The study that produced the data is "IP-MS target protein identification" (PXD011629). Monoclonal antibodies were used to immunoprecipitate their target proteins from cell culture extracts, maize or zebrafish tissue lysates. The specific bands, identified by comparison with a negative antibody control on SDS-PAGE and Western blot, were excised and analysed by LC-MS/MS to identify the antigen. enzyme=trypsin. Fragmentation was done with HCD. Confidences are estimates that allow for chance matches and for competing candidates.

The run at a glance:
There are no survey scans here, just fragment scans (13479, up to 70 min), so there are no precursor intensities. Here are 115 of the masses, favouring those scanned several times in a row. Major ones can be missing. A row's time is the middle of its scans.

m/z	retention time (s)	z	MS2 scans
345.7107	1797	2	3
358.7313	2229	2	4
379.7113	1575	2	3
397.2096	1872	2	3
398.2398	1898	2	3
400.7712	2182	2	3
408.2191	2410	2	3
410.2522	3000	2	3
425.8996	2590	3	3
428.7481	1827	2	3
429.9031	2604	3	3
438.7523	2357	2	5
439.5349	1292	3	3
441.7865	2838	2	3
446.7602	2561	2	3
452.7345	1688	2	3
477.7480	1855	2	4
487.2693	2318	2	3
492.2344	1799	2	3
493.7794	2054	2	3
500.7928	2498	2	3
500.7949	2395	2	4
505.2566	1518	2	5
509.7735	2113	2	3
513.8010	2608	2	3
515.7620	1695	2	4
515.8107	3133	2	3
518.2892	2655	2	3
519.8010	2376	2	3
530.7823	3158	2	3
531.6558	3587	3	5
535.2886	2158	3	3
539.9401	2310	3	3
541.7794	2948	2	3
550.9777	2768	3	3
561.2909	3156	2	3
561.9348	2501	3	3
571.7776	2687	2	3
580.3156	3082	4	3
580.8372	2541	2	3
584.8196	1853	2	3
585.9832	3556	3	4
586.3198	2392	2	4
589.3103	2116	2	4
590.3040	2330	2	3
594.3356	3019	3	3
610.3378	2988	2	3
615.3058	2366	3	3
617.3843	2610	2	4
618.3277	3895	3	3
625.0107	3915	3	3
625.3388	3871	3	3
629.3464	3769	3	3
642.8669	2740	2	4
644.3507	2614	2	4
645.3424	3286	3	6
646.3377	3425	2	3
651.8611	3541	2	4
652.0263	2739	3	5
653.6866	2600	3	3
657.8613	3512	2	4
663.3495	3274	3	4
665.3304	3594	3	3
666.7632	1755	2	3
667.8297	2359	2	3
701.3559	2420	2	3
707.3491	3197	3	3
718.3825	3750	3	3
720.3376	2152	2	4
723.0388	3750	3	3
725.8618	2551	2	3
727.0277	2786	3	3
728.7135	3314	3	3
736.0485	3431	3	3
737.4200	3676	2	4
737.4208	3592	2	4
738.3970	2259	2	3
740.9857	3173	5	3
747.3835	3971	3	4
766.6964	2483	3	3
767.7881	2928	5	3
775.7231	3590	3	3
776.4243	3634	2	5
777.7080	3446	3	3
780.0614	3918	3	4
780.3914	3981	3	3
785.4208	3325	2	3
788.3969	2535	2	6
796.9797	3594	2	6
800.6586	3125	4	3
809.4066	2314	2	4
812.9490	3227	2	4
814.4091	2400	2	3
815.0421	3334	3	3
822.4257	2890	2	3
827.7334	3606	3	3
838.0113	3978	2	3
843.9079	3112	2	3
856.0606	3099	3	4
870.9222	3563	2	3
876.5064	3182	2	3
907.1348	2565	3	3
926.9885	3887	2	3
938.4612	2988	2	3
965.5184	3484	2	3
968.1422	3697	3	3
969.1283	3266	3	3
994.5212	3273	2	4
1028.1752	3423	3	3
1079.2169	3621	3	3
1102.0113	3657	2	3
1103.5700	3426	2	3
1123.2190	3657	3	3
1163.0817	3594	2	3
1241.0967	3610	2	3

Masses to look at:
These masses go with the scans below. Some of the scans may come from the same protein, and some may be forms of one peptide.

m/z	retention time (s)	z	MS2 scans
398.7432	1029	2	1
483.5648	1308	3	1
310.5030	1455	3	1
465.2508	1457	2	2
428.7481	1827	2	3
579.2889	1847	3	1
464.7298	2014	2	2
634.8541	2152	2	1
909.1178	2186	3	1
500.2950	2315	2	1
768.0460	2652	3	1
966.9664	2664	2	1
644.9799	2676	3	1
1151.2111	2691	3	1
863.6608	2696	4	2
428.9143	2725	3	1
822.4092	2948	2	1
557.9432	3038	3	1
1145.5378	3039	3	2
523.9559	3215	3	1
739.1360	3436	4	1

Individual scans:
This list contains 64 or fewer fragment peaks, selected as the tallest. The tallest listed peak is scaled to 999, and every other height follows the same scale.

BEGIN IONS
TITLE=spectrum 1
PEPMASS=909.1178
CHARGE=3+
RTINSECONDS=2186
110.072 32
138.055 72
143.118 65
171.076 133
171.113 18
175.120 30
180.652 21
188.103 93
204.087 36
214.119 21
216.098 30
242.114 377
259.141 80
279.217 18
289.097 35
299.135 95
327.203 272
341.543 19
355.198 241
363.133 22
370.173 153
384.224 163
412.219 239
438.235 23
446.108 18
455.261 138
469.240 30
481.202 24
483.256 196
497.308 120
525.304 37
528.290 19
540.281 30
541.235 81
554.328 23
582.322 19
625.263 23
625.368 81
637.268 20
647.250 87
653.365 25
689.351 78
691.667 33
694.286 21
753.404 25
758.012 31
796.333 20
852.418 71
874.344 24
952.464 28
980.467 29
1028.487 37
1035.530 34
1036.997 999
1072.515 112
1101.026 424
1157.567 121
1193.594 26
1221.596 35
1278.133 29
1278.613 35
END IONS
Interpreted peaks: no ion series assigned
Peptide call: no confident match

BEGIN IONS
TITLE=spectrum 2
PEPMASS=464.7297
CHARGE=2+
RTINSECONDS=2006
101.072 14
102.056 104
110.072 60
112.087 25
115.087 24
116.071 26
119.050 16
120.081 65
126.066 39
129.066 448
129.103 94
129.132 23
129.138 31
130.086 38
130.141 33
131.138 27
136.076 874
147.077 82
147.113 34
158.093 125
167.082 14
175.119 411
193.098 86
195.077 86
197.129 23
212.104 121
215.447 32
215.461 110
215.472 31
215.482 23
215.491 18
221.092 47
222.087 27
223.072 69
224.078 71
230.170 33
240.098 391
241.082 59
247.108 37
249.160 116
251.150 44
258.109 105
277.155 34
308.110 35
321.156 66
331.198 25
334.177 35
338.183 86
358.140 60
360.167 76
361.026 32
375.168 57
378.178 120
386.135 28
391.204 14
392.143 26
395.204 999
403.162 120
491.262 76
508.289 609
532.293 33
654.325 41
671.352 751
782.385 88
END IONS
Interpreted peaks:
- 175.119: y1 +R
- 338.183: y2 +Y
- 395.204: y3 +G
- 508.289: y4 +L
- 671.352: y5 +Y
- 258.109: b2 +EQ
- 158.093: y1-NH3
- 321.156: y2-NH3
- 378.178: y3-NH3
- 491.262: y4-NH3
- 654.325: y5-NH3
- 782.385: y6-NH3
- 240.098: b2-H2O
- 241.082: b2-NH3
- 403.162: b3-H2O
- 102.056: a1
- 193.098: internal GY-CO
- 221.092: internal GY
- 249.160: internal YL-CO
- 277.155: internal YL
- 334.177: internal YLG
- 101.072: immonium Q
- 112.087: immonium R-NH3
- 136.076: immonium Y
Peptide call: EQYLGYR [very high, 99%]

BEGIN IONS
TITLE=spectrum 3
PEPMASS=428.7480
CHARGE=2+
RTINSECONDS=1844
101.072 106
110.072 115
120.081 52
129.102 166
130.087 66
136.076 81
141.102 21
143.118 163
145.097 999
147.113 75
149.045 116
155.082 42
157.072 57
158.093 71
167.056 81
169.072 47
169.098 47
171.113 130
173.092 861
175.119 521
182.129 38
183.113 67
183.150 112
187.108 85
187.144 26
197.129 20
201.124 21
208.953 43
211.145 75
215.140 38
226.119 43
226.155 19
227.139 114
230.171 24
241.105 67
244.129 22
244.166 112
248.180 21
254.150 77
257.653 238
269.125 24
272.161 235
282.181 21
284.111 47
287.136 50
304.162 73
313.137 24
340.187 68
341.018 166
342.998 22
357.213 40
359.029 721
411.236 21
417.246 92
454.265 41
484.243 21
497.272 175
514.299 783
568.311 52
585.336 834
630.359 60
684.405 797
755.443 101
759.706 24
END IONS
Interpreted peaks:
- 175.119: y1 +R
- 304.162: y2 +E
- 417.246: y3 +I
- 514.299: y4 +P
- 257.653: y4(2+)
- 585.336: y5 +A
- 684.405: y6 +V
- 755.443: y7 +A
- 173.092: b2 +TA
- 272.161: b3 +V
- 158.093: y1-NH3
- 287.136: y2-NH3
- 497.272: y4-NH3
- 568.311: y5-NH3
- 155.082: b2-H2O
- 254.150: b3-H2O
- 145.097: a2
- 244.166: a3
- 141.102: internal AP-CO
- 143.118: internal AV-CO
- 169.098: internal AP
- 171.113: internal AV
- 183.150: internal PI-CO
- 211.145: internal PI
- 282.181: internal API
- 340.187: internal PIE
Peptide call: TAVAPIER [very high, 99%]

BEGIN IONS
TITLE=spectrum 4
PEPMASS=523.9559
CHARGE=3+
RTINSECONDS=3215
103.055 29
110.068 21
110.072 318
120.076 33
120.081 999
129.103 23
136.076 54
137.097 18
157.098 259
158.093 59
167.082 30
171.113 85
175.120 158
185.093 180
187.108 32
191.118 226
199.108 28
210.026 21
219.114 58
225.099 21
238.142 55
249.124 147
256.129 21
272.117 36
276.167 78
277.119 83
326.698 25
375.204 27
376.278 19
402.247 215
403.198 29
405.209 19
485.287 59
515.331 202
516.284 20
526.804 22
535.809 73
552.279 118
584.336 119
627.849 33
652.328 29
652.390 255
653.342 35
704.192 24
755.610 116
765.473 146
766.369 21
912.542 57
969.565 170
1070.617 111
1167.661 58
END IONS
Interpreted peaks:
- 175.120: y1 +R
- 402.247: y4 +GGL
- 515.331: y5 +L
- 652.390: y6 +H
- 326.698: y6(2+)
- 765.473: y7 +L
- 912.542: y8 +F
- 969.565: y9 +G
- 485.287: y9(2+)
- 1070.617: y10 +T
- 535.809: y10(2+)
- 1167.661: y11 +P
- 584.336: y11(2+)
- 627.849: y12(2+) +S
- 219.114: b2 +FA
- 403.198: b4 +PS
- 158.093: y1-NH3
- 526.804: y10-H2O(2+)
- 191.118: a2
- 375.204: a4
- 157.098: internal PS-CO
- 167.082: internal PS-H2O
- 171.113: internal LG
- 185.093: internal PS
- 199.108: internal PT
- 256.129: internal APS
- 516.284: internal PTGFL
- 653.342: internal PTGFLH
- 110.072: immonium H
- 120.081: immonium F
Peptide call: FAPSPTGFLHLGGLR [very high, 99%]

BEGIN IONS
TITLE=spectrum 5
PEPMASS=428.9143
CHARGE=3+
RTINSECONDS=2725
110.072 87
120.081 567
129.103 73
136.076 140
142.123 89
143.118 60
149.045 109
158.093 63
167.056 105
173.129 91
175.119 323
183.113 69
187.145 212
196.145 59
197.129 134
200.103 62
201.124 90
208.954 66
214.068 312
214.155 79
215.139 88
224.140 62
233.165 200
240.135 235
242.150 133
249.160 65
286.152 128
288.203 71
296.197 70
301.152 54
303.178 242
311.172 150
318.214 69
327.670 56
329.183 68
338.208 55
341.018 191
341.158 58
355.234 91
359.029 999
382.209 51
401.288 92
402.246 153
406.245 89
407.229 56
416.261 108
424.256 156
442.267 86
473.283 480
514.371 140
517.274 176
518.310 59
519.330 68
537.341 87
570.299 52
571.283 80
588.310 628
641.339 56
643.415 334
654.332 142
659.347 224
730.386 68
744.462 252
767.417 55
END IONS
Interpreted peaks:
- 175.119: y1 +R
- 303.178: y2 +Q
- 416.261: y3 +I
- 473.283: y4 +G
- 588.310: y5 +N[Deamidated]
- 659.347: y6 +A
- 730.386: y7 +A
- 242.150: b2 +QL
- 355.234: b3 +L
- 442.267: b4 +S
- 158.093: y1-NH3
- 286.152: y2-NH3
- 571.283: y5-NH3
- 224.140: b2-H2O
- 338.208: b3-NH3
- 424.256: b4-H2O
- 537.341: b5-H2O
- 214.155: a2
Peptide call: QLLSLAAN[Deamidated]GIQR [very high, 99%]

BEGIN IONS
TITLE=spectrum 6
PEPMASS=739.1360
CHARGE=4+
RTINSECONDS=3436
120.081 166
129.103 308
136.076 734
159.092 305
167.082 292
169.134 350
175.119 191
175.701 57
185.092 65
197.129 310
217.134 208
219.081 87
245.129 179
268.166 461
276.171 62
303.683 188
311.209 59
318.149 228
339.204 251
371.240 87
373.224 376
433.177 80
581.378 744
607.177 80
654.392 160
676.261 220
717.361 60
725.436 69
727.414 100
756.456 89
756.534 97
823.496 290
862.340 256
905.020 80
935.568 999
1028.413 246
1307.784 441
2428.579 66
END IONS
Interpreted peaks:
- 175.119: y1 +R
- 371.240: y3 +PV
- 581.378: y5 +PL
- 935.568: y9
- 1307.784: y12 +PFK
- 654.392: y12(2+)
- 725.436: y14(2+) +AA
- 823.496: y16(2+) +PV
- 905.020: y17(2+) +Y
- 219.081: b2 +M[Oxidation]A
- 318.149: b3 +V
- 433.177: b4 +D
- 676.261: b6 +QD
- 862.340: b7 +W
- 1028.413: b9-H2O
- 167.082: internal PS-H2O
- 169.134: internal PV-CO
- 185.092: internal PS
- 197.129: internal PV
- 217.134: internal PF-CO
- 245.129: internal PF
- 268.166: internal PVA
- 276.171: internal FK
- 339.204: internal PVAA
- 373.224: internal PFK
- 120.081: immonium F
- 136.076: immonium Y
- 159.092: immonium W
Peptide call: M[Oxidation]AVDQDWPSVYPVAAPFKPSAVPLPVR [very high, 99%]

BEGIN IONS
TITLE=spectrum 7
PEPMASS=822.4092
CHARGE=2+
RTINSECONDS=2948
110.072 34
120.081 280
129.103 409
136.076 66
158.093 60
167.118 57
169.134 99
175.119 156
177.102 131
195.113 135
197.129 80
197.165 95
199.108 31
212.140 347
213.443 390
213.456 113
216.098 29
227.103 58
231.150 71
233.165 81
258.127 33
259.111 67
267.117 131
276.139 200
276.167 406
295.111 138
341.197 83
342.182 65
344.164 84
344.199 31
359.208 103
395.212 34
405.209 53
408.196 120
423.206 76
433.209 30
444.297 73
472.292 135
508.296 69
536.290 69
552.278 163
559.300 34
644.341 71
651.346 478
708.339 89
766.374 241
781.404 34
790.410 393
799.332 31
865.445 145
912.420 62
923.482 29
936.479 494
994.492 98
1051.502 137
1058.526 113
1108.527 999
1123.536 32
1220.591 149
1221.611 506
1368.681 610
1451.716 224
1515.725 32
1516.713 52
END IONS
Interpreted peaks:
- 175.119: y1 +R
- 276.167: y2 +T
- 405.209: y3 +E
- 552.278: y4 +F
- 651.346: y5 +V
- 766.374: y6 +D
- 865.445: y7 +V
- 936.479: y8 +A
- 1051.502: y9 +D
- 1108.527: y10 +G
- 1221.611: y11 +L
- 1368.681: y12 +F
- 1515.725: y13 +M[Oxidation]
- 276.139: b2 +KM[Oxidation]
- 423.206: b3 +F
- 536.290: b4 +L
- 708.339: b6 +GD
- 158.093: y1-NH3
- 1451.716: y13-CH4SO
- 212.140: b2-CH4SO
- 258.127: b2-H2O
- 259.111: b2-NH3
- 359.208: b3-CH4SO
- 472.292: b4-CH4SO
- 644.341: b6-CH4SO
- 395.212: a3
- 508.296: a4
- 790.410: precursor-CH4SO(2+)
- 267.117: internal M[Oxidation]F-CO
- 295.111: internal M[Oxidation]F
- 408.196: internal M[Oxidation]FL
- 433.209: internal FLGD
- 120.081: immonium F
Peptide call: KM[Oxidation]FLGDAVDVFETR [very high, 99%]

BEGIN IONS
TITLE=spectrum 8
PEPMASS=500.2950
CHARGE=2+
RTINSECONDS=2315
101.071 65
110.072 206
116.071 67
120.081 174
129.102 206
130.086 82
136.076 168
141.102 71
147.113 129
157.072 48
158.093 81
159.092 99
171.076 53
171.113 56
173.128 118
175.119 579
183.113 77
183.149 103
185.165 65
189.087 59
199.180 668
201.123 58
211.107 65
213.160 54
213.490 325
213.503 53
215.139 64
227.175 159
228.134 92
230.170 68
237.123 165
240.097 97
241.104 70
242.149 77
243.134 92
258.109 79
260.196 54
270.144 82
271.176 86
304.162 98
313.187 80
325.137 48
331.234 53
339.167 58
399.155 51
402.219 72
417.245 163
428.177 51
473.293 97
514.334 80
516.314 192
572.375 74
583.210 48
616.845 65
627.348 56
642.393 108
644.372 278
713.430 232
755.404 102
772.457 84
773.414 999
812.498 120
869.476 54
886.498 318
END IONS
Interpreted peaks:
- 175.119: y1 +R
- 304.162: y2 +E
- 417.245: y3 +L
- 516.314: y4 +V
- 644.372: y5 +Q
- 773.414: y6 +E
- 886.498: y7 +I
- 227.175: b2 +II
- 158.093: y1-NH3
- 627.348: y5-NH3
- 755.404: y6-H2O
- 869.476: y7-NH3
- 199.180: a2
- 185.165: internal VL-CO
- 213.160: internal VL
- 215.139: internal IE-CO
- 228.134: internal QV
- 240.097: internal EQ-H2O
- 243.134: internal IE
- 258.109: internal EQ
- 101.071: immonium Q
Peptide call: IIEQVLER [very high, 98%]

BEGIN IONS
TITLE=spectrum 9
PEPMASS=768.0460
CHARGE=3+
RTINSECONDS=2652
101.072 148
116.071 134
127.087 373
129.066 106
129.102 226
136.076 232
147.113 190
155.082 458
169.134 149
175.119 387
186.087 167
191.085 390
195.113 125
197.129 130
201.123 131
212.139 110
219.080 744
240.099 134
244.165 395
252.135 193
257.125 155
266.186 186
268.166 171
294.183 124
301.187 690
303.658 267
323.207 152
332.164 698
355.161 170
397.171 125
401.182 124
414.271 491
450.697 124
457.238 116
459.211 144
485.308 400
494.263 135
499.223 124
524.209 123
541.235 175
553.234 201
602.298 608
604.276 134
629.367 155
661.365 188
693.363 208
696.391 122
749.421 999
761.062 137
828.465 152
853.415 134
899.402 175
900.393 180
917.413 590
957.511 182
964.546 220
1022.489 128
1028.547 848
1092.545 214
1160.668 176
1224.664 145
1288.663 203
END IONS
Interpreted peaks:
- 147.113: y1 +K
- 244.165: y2 +P
- 301.187: y3 +G
- 414.271: y4 +L
- 485.308: y5 +A
- 1092.545: y10
- 1288.663: y12 +PV
- 693.363: y13(2+) +P
- 219.080: b2 +M[Oxidation]A
- 332.164: b3 +L
- 604.276: b6 +SGQ
- 917.413: b9 +QQG
- 129.102: y1-H2O
- 155.082: b2-CH4SO
- 268.166: b3-CH4SO
- 401.182: b4-H2O
- 853.415: b9-CH4SO
- 899.402: b9-H2O
- 900.393: b9-NH3
- 191.085: a2
- 252.135: internal GPP
- 294.183: internal PPV
- 494.263: internal PPVAE
- 101.072: immonium Q
Peptide call: M[Oxidation]ALSGQQQGPPVAEM[Dioxidation]MLALGPK [low, 60%]; or M[Oxidation]ALSGQQQGPPVAEMM[Dioxidation]LALGPK [very low, 30%]
Localization is not certain.

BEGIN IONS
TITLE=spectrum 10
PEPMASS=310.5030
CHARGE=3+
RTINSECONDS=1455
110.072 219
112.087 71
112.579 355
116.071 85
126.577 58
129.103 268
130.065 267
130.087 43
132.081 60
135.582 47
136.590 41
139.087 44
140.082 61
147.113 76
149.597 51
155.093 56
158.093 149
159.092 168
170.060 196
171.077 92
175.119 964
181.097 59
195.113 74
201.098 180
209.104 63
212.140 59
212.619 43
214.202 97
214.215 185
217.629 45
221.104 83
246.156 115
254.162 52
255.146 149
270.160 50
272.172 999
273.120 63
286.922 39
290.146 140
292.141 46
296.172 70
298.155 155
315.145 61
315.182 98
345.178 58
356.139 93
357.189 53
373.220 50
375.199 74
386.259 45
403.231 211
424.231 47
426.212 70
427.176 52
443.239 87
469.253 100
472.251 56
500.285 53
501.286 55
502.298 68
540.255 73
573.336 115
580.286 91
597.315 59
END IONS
Interpreted peaks:
- 175.119: y1 +R
- 272.172: y2 +P
- 136.590: y2(2+)
- 373.220: y3 +T
- 315.182: b2 +KW
- 158.093: b2(2+)
- 443.239: b3 +Q
- 254.162: y2-H2O
- 255.146: y2-NH3
- 469.253: y4-H2O
- 597.315: y5-H2O
- 298.155: b2-NH3
- 426.212: b3-NH3
- 540.255: b4-NH3
- 315.145: internal WQ
- 112.087: immonium R-NH3
- 159.092: immonium W
Peptide call: KWQNTPR [very high, 98%]

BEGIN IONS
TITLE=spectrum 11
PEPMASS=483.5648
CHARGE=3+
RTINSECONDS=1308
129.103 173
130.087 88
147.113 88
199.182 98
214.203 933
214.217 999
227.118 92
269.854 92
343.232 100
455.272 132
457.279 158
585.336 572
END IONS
Interpreted peaks:
- 147.113: y1 +K
- 343.232: y3 +PV
- 457.279: y5 +GG
- 585.336: y7 +GA
- 129.103: y1-H2O
- 130.087: y1-NH3
Peptide call: KM[Oxidation]NDSNSAGAGGPVK [high, 90%]

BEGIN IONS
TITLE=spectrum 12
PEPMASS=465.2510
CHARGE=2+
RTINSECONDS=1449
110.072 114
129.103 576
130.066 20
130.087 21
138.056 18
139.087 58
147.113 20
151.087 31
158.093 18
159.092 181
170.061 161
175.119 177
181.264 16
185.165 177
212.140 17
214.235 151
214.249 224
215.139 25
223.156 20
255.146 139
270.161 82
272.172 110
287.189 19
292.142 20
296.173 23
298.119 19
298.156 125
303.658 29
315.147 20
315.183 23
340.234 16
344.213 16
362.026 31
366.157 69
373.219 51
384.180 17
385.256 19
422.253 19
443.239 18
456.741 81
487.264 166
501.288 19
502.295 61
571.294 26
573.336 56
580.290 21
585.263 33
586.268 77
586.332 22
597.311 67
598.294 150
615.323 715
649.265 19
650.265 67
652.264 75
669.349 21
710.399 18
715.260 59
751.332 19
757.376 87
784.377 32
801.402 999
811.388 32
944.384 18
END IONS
The same neutral mass as scan 10, in a different charge state and at about the same time. Shared peaks include scan 10's b2, b3, y1, y2 and y3.
Interpreted peaks:
- 175.119: y1 +R
- 272.172: y2 +P
- 373.219: y3 +T
- 487.264: y4 +N
- 615.323: y5 +Q
- 801.402: y6 +W
- 315.183: b2 +KW
- 443.239: b3 +Q
- 158.093: y1-NH3
- 255.146: y2-NH3
- 597.311: y5-H2O
- 598.294: y5-NH3
- 784.377: y6-NH3
- 298.156: b2-NH3
- 287.189: a2
- 456.741: precursor-NH3(2+)
- 315.147: internal WQ
- 159.092: immonium W
Peptide call: KWQNTPR [very high, 99%]

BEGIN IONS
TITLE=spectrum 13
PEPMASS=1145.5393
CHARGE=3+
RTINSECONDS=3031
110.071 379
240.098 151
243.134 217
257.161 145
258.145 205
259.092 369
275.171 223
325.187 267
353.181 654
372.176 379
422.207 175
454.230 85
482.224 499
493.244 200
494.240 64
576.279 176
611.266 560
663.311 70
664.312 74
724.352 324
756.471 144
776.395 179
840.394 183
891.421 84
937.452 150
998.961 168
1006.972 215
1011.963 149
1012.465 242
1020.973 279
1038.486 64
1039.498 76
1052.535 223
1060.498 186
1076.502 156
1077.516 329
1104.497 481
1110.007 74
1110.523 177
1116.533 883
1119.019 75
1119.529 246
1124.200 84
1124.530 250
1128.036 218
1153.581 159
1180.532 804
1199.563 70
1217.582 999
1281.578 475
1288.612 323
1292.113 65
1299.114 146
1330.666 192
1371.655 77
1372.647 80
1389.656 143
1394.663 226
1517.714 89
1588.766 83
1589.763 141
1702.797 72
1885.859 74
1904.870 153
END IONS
Interpreted peaks:
- 275.171: y2 +QK
- 422.207: y3 +M[Oxidation]
- 493.244: y4 +A
- 840.394: y7 +LSM[Oxidation]
- 1180.532: y10 +PQD
- 1281.578: y11 +T
- 1394.663: y12 +I
- 240.098: b2 +[Gln->pyro-Glu]-QQ
- 353.181: b3 +I
- 482.224: b4 +E
- 611.266: b5 +E
- 724.352: b6 +L
- 1104.497: b9 +ENH
- 1217.582: b10 +L
- 1288.612: b11 +A
- 1389.656: b12 +T
- 1517.714: b13 +Q
- 1588.766: b14 +A
- 1702.797: b15 +N
- 1020.973: b18(2+) +NSH
- 1077.516: b19(2+) +I
- 1128.036: b20(2+) +T
- 257.161: y2-H2O
- 258.145: y2-NH3
- 576.279: y5-CH4SO
- 663.311: y6-CH4SO
- 776.395: y7-CH4SO
- 891.421: y8-CH4SO
- 1116.533: y10-CH4SO
- 1330.666: y12-CH4SO
- 1199.563: b10-H2O
- 1371.655: b12-H2O
- 1372.647: b12-NH3
- 1885.859: b17-H2O
- 1011.963: b18-H2O(2+)
- 1012.465: b18-NH3(2+)
- 1119.019: b20-H2O(2+)
- 1119.529: b20-NH3(2+)
- 325.187: a3
- 454.230: a4
- 1076.502: a9
- 1124.200: precursor-CH4SO(3+)
- 243.134: internal IE
- 259.092: internal EE
- 372.176: internal IEE
- 110.071: immonium H
- 1124.530: precursor-CH4SO(3+) isotope
- 1589.763: b14 isotope
Peptide call: [Gln->pyro-Glu]-QQIEELENHLATQANNSHITPQDLSM[Oxidation]AM[Oxidation]QK [very high, 99%]

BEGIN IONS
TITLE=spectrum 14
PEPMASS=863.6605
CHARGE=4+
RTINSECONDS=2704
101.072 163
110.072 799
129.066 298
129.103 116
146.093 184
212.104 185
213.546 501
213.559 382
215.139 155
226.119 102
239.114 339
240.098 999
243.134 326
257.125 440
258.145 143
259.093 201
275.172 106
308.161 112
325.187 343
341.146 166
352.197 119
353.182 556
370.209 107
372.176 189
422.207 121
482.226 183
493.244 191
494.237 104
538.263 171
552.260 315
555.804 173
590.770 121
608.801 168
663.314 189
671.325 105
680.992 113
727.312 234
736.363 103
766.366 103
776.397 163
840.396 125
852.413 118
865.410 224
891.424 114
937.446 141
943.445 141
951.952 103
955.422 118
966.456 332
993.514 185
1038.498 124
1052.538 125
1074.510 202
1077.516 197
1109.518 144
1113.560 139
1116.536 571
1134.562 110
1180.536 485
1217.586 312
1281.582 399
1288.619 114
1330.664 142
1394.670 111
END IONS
Against scan 13, the neutral mass is about 17.02 Da heavier. Recurring here: scan 13's y2, y3, y4, y7, y10, y11 and y12.
Interpreted peaks:
- 275.172: y2 +QK
- 422.207: y3 +M[Oxidation]
- 493.244: y4 +A
- 727.312: y6 +SM[Oxidation]
- 840.396: y7 +L
- 955.422: y8 +D
- 1180.536: y10 +PQ
- 590.770: y10(2+)
- 1281.582: y11 +T
- 1394.670: y12 +I
- 766.366: y13(2+) +H
- 1109.518: y20(2+)
- 257.125: b2 +QQ
- 370.209: b3 +I
- 129.103: y1-H2O
- 258.145: y2-NH3
- 663.314: y6-CH4SO
- 776.397: y7-CH4SO
- 891.424: y8-CH4SO
- 1116.536: y10-CH4SO
- 1330.664: y12-CH4SO
- 239.114: b2-H2O
- 240.098: b2-NH3
- 352.197: b3-H2O
- 353.182: b3-NH3
- 482.226: b4-NH3
- 852.413: b7-H2O
- 966.456: b8-H2O
- 552.260: b9-H2O(2+)
- 1217.586: b10-NH3
- 608.801: b10-H2O(2+)
- 1288.619: b11-NH3
- 951.952: b17-H2O(2+)
- 1077.516: b19-NH3(2+)
- 101.072: a1
- 215.139: internal IT
- 226.119: internal PQ
- 243.134: internal IE
- 259.093: internal EE
- 341.146: internal PQD
- 372.176: internal IEE
- 494.237: internal LENH
- 110.072: immonium H
Peptide call: QQIEELENHLATQANNSHITPQDLSM[Oxidation]AM[Oxidation]QK [high, 90%]

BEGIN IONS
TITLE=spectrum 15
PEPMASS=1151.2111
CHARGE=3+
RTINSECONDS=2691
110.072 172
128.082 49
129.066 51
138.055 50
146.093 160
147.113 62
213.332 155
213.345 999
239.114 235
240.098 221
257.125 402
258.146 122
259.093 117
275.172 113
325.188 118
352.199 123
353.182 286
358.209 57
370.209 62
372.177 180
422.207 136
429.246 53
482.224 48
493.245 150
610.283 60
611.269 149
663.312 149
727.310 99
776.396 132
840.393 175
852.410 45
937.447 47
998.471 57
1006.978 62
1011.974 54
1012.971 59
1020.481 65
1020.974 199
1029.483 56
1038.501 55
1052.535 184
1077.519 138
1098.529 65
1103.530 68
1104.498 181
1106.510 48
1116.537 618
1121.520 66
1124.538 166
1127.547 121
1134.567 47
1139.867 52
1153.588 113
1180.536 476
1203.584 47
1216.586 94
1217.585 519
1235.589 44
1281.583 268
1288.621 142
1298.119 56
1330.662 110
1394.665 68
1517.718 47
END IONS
Same neutral mass as scan 14, in a different charge state and at about the same time. The peaks in common include scan 14's y2, y3, y4, y6, y7, y10, y11 and y12.
Interpreted peaks:
- 147.113: y1 +K
- 275.172: y2 +Q
- 422.207: y3 +M[Oxidation]
- 493.245: y4 +A
- 727.310: y6 +SM[Oxidation]
- 840.393: y7 +L
- 1180.536: y10 +PQD
- 1281.583: y11 +T
- 1394.665: y12 +I
- 257.125: b2 +QQ
- 370.209: b3 +I
- 1121.520: b9
- 1029.483: b18(2+)
- 258.146: y2-NH3
- 358.209: y3-CH4SO
- 429.246: y4-CH4SO
- 663.312: y6-CH4SO
- 776.396: y7-CH4SO
- 1116.537: y10-CH4SO
- 1330.662: y12-CH4SO
- 239.114: b2-H2O
- 240.098: b2-NH3
- 352.199: b3-H2O
- 353.182: b3-NH3
- 482.224: b4-NH3
- 610.283: b5-H2O
- 611.269: b5-NH3
- 852.410: b7-H2O
- 1104.498: b9-NH3
- 1216.586: b10-H2O
- 1217.585: b10-NH3
- 1288.621: b11-NH3
- 1517.718: b13-NH3
- 1020.481: b18-H2O(2+)
- 1020.974: b18-NH3(2+)
- 1077.519: b19-NH3(2+)
- 1127.547: b20-H2O(2+)
- 1298.119: b23-NH3(2+)
- 259.093: internal EE
- 372.177: internal IEE
- 110.072: immonium H
Peptide call: QQIEELENHLATQANNSHITPQDLSM[Oxidation]AM[Oxidation]QK [high, 90%]

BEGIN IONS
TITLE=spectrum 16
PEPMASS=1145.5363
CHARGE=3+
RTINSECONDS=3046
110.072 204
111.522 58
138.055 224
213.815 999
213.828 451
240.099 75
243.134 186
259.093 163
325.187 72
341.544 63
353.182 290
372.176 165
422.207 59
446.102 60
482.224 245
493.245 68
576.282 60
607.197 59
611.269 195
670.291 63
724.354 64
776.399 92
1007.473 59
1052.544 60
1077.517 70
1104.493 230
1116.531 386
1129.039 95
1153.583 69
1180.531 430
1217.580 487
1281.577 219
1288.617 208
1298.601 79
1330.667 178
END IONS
Same precursor as scan 13 and at about the same time. Shared peaks include that scan's b9, b10, b11, b19(2+), y3, y4, y10 and y11.
Interpreted peaks:
- 422.207: y3 +M[Oxidation]QK
- 493.245: y4 +A
- 1180.531: y10
- 1281.577: y11 +T
- 240.099: b2 +[Gln->pyro-Glu]-QQ
- 353.182: b3 +I
- 482.224: b4 +E
- 611.269: b5 +E
- 724.354: b6 +L
- 1104.493: b9 +ENH
- 1217.580: b10 +L
- 1288.617: b11 +A
- 1077.517: b19(2+)
- 576.282: y5-CH4SO
- 776.399: y7-CH4SO
- 1116.531: y10-CH4SO
- 1330.667: y12-CH4SO
- 325.187: a3
- 243.134: internal IE
- 259.093: internal EE
- 372.176: internal IEE
- 110.072: immonium H
Peptide call: [Gln->pyro-Glu]-QQIEELENHLATQANNSHITPQDLSM[Oxidation]AM[Oxidation]QK [high, 90%]

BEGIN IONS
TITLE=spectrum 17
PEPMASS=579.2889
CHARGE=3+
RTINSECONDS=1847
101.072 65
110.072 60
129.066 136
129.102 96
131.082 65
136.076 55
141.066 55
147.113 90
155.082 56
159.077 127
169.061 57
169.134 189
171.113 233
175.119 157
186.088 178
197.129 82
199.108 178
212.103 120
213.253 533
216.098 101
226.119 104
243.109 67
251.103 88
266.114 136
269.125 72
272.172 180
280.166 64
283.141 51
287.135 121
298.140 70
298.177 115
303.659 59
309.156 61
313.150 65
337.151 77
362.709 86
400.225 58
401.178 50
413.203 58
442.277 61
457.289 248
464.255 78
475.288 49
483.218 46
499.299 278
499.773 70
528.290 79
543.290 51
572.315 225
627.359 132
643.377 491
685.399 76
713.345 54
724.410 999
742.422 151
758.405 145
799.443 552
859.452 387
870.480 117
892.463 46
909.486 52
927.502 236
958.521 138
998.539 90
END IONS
Interpreted peaks:
- 175.119: y1 +R
- 442.277: y4 +PGL
- 499.299: y5 +G
- 627.359: y6 +Q
- 724.410: y7 +P
- 362.709: y7(2+)
- 909.486: y9 +GQ
- 186.088: b2 +QG
- 283.141: b3 +P
- 483.218: b5 +AE
- 892.463: y9-NH3
- 169.061: b2-NH3
- 266.114: b3-NH3
- 337.151: b4-NH3
- 101.072: a1
- 212.103: internal GPG
- 216.098: internal TGG
- 226.119: internal GPA
- 243.109: internal GGQ
- 298.140: internal PAE
Peptide call: QGPAETGGQGQPQGPGLR isolated at M+1 [high, 90%]

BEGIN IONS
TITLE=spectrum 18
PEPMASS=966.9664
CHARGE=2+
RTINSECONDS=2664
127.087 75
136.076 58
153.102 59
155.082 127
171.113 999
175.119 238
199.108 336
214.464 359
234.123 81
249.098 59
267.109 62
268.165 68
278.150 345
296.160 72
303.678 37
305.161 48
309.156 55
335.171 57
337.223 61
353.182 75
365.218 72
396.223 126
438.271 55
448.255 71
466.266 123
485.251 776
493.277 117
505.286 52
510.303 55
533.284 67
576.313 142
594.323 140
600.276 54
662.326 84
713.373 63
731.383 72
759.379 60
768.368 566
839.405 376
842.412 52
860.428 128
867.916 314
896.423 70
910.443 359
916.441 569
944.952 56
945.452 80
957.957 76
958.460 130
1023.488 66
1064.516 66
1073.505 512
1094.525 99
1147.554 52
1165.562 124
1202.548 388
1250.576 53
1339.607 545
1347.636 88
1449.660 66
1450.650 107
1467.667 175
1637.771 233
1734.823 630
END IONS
Interpreted peaks:
- 175.119: y1 +R
- 485.251: y3 +YF
- 600.276: y4 +D
- 768.368: y6 +PA
- 839.405: y7 +A
- 910.443: y8 +A
- 1073.505: y9 +Y
- 1202.548: y10 +E
- 1339.607: y11 +H
- 1467.667: y12 +Q
- 1637.771: y14 +GL
- 1734.823: y15 +P
- 867.916: y15(2+)
- 916.441: y16(2+) +P
- 199.108: b2 +TP
- 296.160: b3 +P
- 353.182: b4 +G
- 466.266: b5 +L
- 594.323: b6 +Q
- 731.383: b7 +H
- 860.428: b8 +E
- 1023.488: b9 +Y
- 1094.525: b10 +A
- 1165.562: b11 +A
- 305.161: y2-NH3
- 1449.660: y12-H2O
- 1450.650: y12-NH3
- 278.150: b3-H2O
- 335.171: b4-H2O
- 448.255: b5-H2O
- 576.313: b6-H2O
- 713.373: b7-H2O
- 842.412: b8-H2O
- 1147.554: b11-H2O
- 171.113: a2
- 268.165: a3
- 438.271: a5
- 957.957: precursor-H2O(2+)
- 958.460: precursor-NH3(2+)
- 127.087: internal PG-CO
- 155.082: internal PG
- 249.098: internal HE-H2O
- 267.109: internal HE
- 365.218: internal PPGL
- 396.223: internal PGLQ
- 493.277: internal PPGLQ
- 533.284: internal PGLQH
- 662.326: internal PGLQHE
- 136.076: immonium Y
Peptide call: TPPGLQHEYAAPADYFR [very high, 99%]

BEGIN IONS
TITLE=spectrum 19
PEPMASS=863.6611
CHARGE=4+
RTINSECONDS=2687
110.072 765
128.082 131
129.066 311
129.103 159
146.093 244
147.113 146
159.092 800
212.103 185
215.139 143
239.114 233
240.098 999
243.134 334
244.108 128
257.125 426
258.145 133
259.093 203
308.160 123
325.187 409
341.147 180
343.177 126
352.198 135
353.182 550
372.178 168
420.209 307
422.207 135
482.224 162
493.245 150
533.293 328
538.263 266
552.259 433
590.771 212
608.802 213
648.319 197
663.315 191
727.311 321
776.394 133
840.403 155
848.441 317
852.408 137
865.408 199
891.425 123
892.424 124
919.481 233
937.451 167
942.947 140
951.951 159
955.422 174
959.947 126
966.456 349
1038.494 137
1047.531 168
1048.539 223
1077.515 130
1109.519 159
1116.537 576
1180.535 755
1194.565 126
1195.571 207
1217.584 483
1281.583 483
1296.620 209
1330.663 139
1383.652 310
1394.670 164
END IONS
The same precursor as scan 14 and at about the same time. Recurring here: that scan's y6, y7, y8, y10, y10(2+), y11, y12 and y20(2+).
Interpreted peaks:
- 147.113: y1 +K
- 422.207: y3 +M[Oxidation]Q
- 493.245: y4 +A
- 727.311: y6 +SM[Oxidation]
- 840.403: y7 +L
- 955.422: y8 +D
- 1180.535: y10 +PQ
- 590.771: y10(2+)
- 1281.583: y11 +T
- 1394.670: y12 +I
- 1109.519: y20(2+)
- 257.125: b2 +QQ
- 129.103: y1-H2O
- 258.145: y2-NH3
- 663.315: y6-CH4SO
- 776.394: y7-CH4SO
- 891.425: y8-CH4SO
- 1116.537: y10-CH4SO
- 1330.663: y12-CH4SO
- 239.114: b2-H2O
- 240.098: b2-NH3
- 352.198: b3-H2O
- 353.182: b3-NH3
- 482.224: b4-NH3
- 852.408: b7-H2O
- 966.456: b8-H2O
- 552.259: b9-H2O(2+)
- 1217.584: b10-NH3
- 608.802: b10-H2O(2+)
- 951.951: b17-H2O(2+)
- 1077.515: b19-NH3(2+)
- 215.139: internal IT
- 243.134: internal IE
- 259.093: internal EE
- 341.147: internal PQD
- 372.178: internal IEE
- 110.072: immonium H
- 892.424: y8-CH4SO isotope
Peptide call: QQIEELENHLATQANNSHITPQDLSM[Oxidation]AM[Oxidation]QK [high, 90%]

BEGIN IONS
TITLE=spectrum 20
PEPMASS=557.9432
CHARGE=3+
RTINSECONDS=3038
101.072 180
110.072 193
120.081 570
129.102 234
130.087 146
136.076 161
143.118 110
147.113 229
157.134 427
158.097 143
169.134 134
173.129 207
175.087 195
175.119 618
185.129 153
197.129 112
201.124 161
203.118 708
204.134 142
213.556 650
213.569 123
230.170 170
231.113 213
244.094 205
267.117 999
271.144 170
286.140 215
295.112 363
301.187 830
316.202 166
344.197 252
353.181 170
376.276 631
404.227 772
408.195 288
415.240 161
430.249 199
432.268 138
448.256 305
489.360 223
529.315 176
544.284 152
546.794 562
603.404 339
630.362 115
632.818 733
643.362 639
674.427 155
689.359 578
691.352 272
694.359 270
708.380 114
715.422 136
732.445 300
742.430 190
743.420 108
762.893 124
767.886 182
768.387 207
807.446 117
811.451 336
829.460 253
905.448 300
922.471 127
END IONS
Interpreted peaks:
- 175.119: y1 +R
- 432.268: y3 +TR
- 708.380: y5 +FE
- 807.446: y6 +V
- 404.227: y6(2+)
- 922.471: y7 +D
- 546.794: y9(2+) +AV
- 632.818: y11(2+) +GD
- 689.359: y12(2+) +L
- 762.893: y13(2+) +F
- 295.112: b2 +M[Oxidation]F
- 408.195: b3 +L
- 415.240: y3-NH3
- 544.284: y4-NH3
- 691.352: y5-NH3
- 905.448: y7-NH3
- 231.113: b2-CH4SO
- 344.197: b3-CH4SO
- 267.117: a2
- 244.094: internal GDA
- 286.140: internal LGD
- 120.081: immonium F
Peptide call: M[Oxidation]FLGDAVDVFETRR [very high, 99%]

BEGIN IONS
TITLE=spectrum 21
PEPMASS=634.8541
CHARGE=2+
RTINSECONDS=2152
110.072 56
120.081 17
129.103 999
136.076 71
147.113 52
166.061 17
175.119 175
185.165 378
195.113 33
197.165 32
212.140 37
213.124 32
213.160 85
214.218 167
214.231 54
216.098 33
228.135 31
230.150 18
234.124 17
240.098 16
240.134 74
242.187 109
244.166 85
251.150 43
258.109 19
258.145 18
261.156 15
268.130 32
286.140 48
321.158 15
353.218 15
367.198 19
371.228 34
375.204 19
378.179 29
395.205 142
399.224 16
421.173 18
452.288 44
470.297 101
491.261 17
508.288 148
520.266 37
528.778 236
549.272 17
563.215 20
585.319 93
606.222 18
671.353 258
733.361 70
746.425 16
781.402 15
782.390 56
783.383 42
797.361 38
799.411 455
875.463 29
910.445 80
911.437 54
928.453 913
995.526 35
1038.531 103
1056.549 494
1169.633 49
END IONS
Against scan 2, this peptide measures about 340.25 Da heavier. Shared peaks include scan 2's y1, y3, y4 and y5.
Interpreted peaks:
- 175.119: y1 +R
- 395.205: y3 +GY
- 508.288: y4 +L
- 671.353: y5 +Y
- 799.411: y6 +Q
- 928.453: y7 +E
- 1056.549: y8 +K
- 528.778: y8(2+)
- 1169.633: y9 +L
- 585.319: y9(2+)
- 213.160: b2 +VL
- 470.297: b4 +KE
- 321.158: y2-NH3
- 378.179: y3-NH3
- 491.261: y4-NH3
- 782.390: y6-NH3
- 910.445: y7-H2O
- 1038.531: y8-H2O
- 520.266: y8-NH3(2+)
- 452.288: b4-H2O
- 185.165: a2
- 230.150: internal KE-CO
- 240.098: internal EQ-H2O
- 240.134: internal KE-H2O
- 242.187: internal LK
- 258.109: internal EQ
- 258.145: internal KE
- 353.218: internal LKE-H2O
- 371.228: internal LKE
- 421.173: internal EQY
- 549.272: internal KEQY
- 136.076: immonium Y
Peptide call: VLKEQYLGYR [very high, 99%]

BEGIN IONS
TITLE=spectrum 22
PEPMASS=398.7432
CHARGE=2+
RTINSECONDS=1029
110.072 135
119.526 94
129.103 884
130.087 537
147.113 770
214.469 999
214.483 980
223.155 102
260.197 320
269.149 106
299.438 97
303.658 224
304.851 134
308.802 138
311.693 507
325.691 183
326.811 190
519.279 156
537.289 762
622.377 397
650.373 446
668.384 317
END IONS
Interpreted peaks: no ion series assigned
Peptide call: unknown

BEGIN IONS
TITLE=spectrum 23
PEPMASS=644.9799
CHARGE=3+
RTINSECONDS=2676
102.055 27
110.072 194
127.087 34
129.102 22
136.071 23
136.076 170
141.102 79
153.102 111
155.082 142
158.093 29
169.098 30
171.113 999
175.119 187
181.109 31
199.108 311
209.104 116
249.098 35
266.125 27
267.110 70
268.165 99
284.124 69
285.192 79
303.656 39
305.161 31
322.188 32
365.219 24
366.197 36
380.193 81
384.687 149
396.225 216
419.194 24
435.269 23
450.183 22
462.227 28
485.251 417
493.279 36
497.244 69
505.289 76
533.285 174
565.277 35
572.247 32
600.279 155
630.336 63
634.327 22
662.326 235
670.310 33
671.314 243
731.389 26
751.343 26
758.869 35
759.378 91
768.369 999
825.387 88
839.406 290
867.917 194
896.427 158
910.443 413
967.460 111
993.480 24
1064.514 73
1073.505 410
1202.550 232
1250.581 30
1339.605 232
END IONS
The same neutral mass as scan 18, in a different charge state and at about the same time. The peaks in common include that scan's y4, y6, y7, y8, y9, y10, y11 and y15(2+).
Interpreted peaks:
- 175.119: y1 +R
- 322.188: y2 +F
- 485.251: y3 +Y
- 600.279: y4 +D
- 671.314: y5 +A
- 768.369: y6 +P
- 384.687: y6(2+)
- 839.406: y7 +A
- 910.443: y8 +A
- 1073.505: y9 +Y
- 1202.550: y10 +E
- 1339.605: y11 +H
- 670.310: y11(2+)
- 867.917: y15(2+)
- 199.108: b2 +TP
- 731.389: b7
- 366.197: b7(2+)
- 158.093: y1-NH3
- 305.161: y2-NH3
- 751.343: y6-NH3
- 171.113: a2
- 268.165: a3
- 127.087: internal PG-CO
- 141.102: internal AP-CO
- 155.082: internal PG
- 169.098: internal AP
- 249.098: internal HE-H2O
- 266.125: internal QH
- 267.110: internal HE
- 284.124: internal PAD
- 365.219: internal PPGL
- 396.225: internal PGLQ
- 493.279: internal PPGLQ
- 533.285: internal PGLQH
- 630.336: internal PPGLQH
- 662.326: internal PGLQHE
- 102.055: immonium E
- 110.072: immonium H
- 136.076: immonium Y
Peptide call: TPPGLQHEYAAPADYFR [very high, 99%]

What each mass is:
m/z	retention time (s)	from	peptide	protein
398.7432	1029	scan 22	unknown	-
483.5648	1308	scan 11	KM[Oxidation]NDSNSAGAGGPVK	RAB8B
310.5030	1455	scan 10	KWQNTPR	NUP58
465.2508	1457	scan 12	KWQNTPR	NUP58
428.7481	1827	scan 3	TAVAPIER	SLC25A5 (or a close relative)
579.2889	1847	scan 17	QGPAETGGQGQPQGPGLR isolated at M+1	SCO2
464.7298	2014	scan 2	EQYLGYR	NUP58
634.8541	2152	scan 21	VLKEQYLGYR	NUP58
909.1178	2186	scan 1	unknown	-
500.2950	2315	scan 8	IIEQVLER	VPS33B
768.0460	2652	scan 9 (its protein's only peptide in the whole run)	M[Oxidation]ALSGQQQGPPVAEM[Dioxidation]MLALGPK (site uncertain)	EARS2 (rests on one peptide)
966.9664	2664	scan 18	TPPGLQHEYAAPADYFR	NUP58
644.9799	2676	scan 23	TPPGLQHEYAAPADYFR	NUP58
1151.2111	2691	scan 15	QQIEELENHLATQANNSHITPQDLSM[Oxidation]AM[Oxidation]QK	NUP58
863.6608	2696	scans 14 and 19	QQIEELENHLATQANNSHITPQDLSM[Oxidation]AM[Oxidation]QK	NUP58
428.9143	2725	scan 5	QLLSLAAN[Deamidated]GIQR	NUP58
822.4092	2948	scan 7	KM[Oxidation]FLGDAVDVFETR	NUP58
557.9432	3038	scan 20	M[Oxidation]FLGDAVDVFETRR	NUP58
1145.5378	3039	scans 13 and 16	[Gln->pyro-Glu]-QQIEELENHLATQANNSHITPQDLSM[Oxidation]AM[Oxidation]QK	NUP58
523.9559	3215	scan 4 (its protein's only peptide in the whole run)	FAPSPTGFLHLGGLR	EARS2 (rests on one peptide)
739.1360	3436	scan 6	M[Oxidation]AVDQDWPSVYPVAAPFKPSAVPLPVR	MRPS35

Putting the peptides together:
- Scans 2, 5, 7, 10, 12, 13, 14, 15, 16, 18, 19, 20, 21 and 23: 8 peptides of Nucleoporin p58/p45 (NUP58, Q9BVL2, Homo sapiens). These scans cover residues 292-303, 331-347, 362-391, 412-436 and 441-447 of its 599 residues.
- Scans 4 and 9: 2 peptides of Nondiscriminating glutamyl-tRNA synthetase EARS2, mitochondrial (EARS2, Q5JPH6, Homo sapiens). These scans cover residues 41-55 and 490-511 of its 523 residues.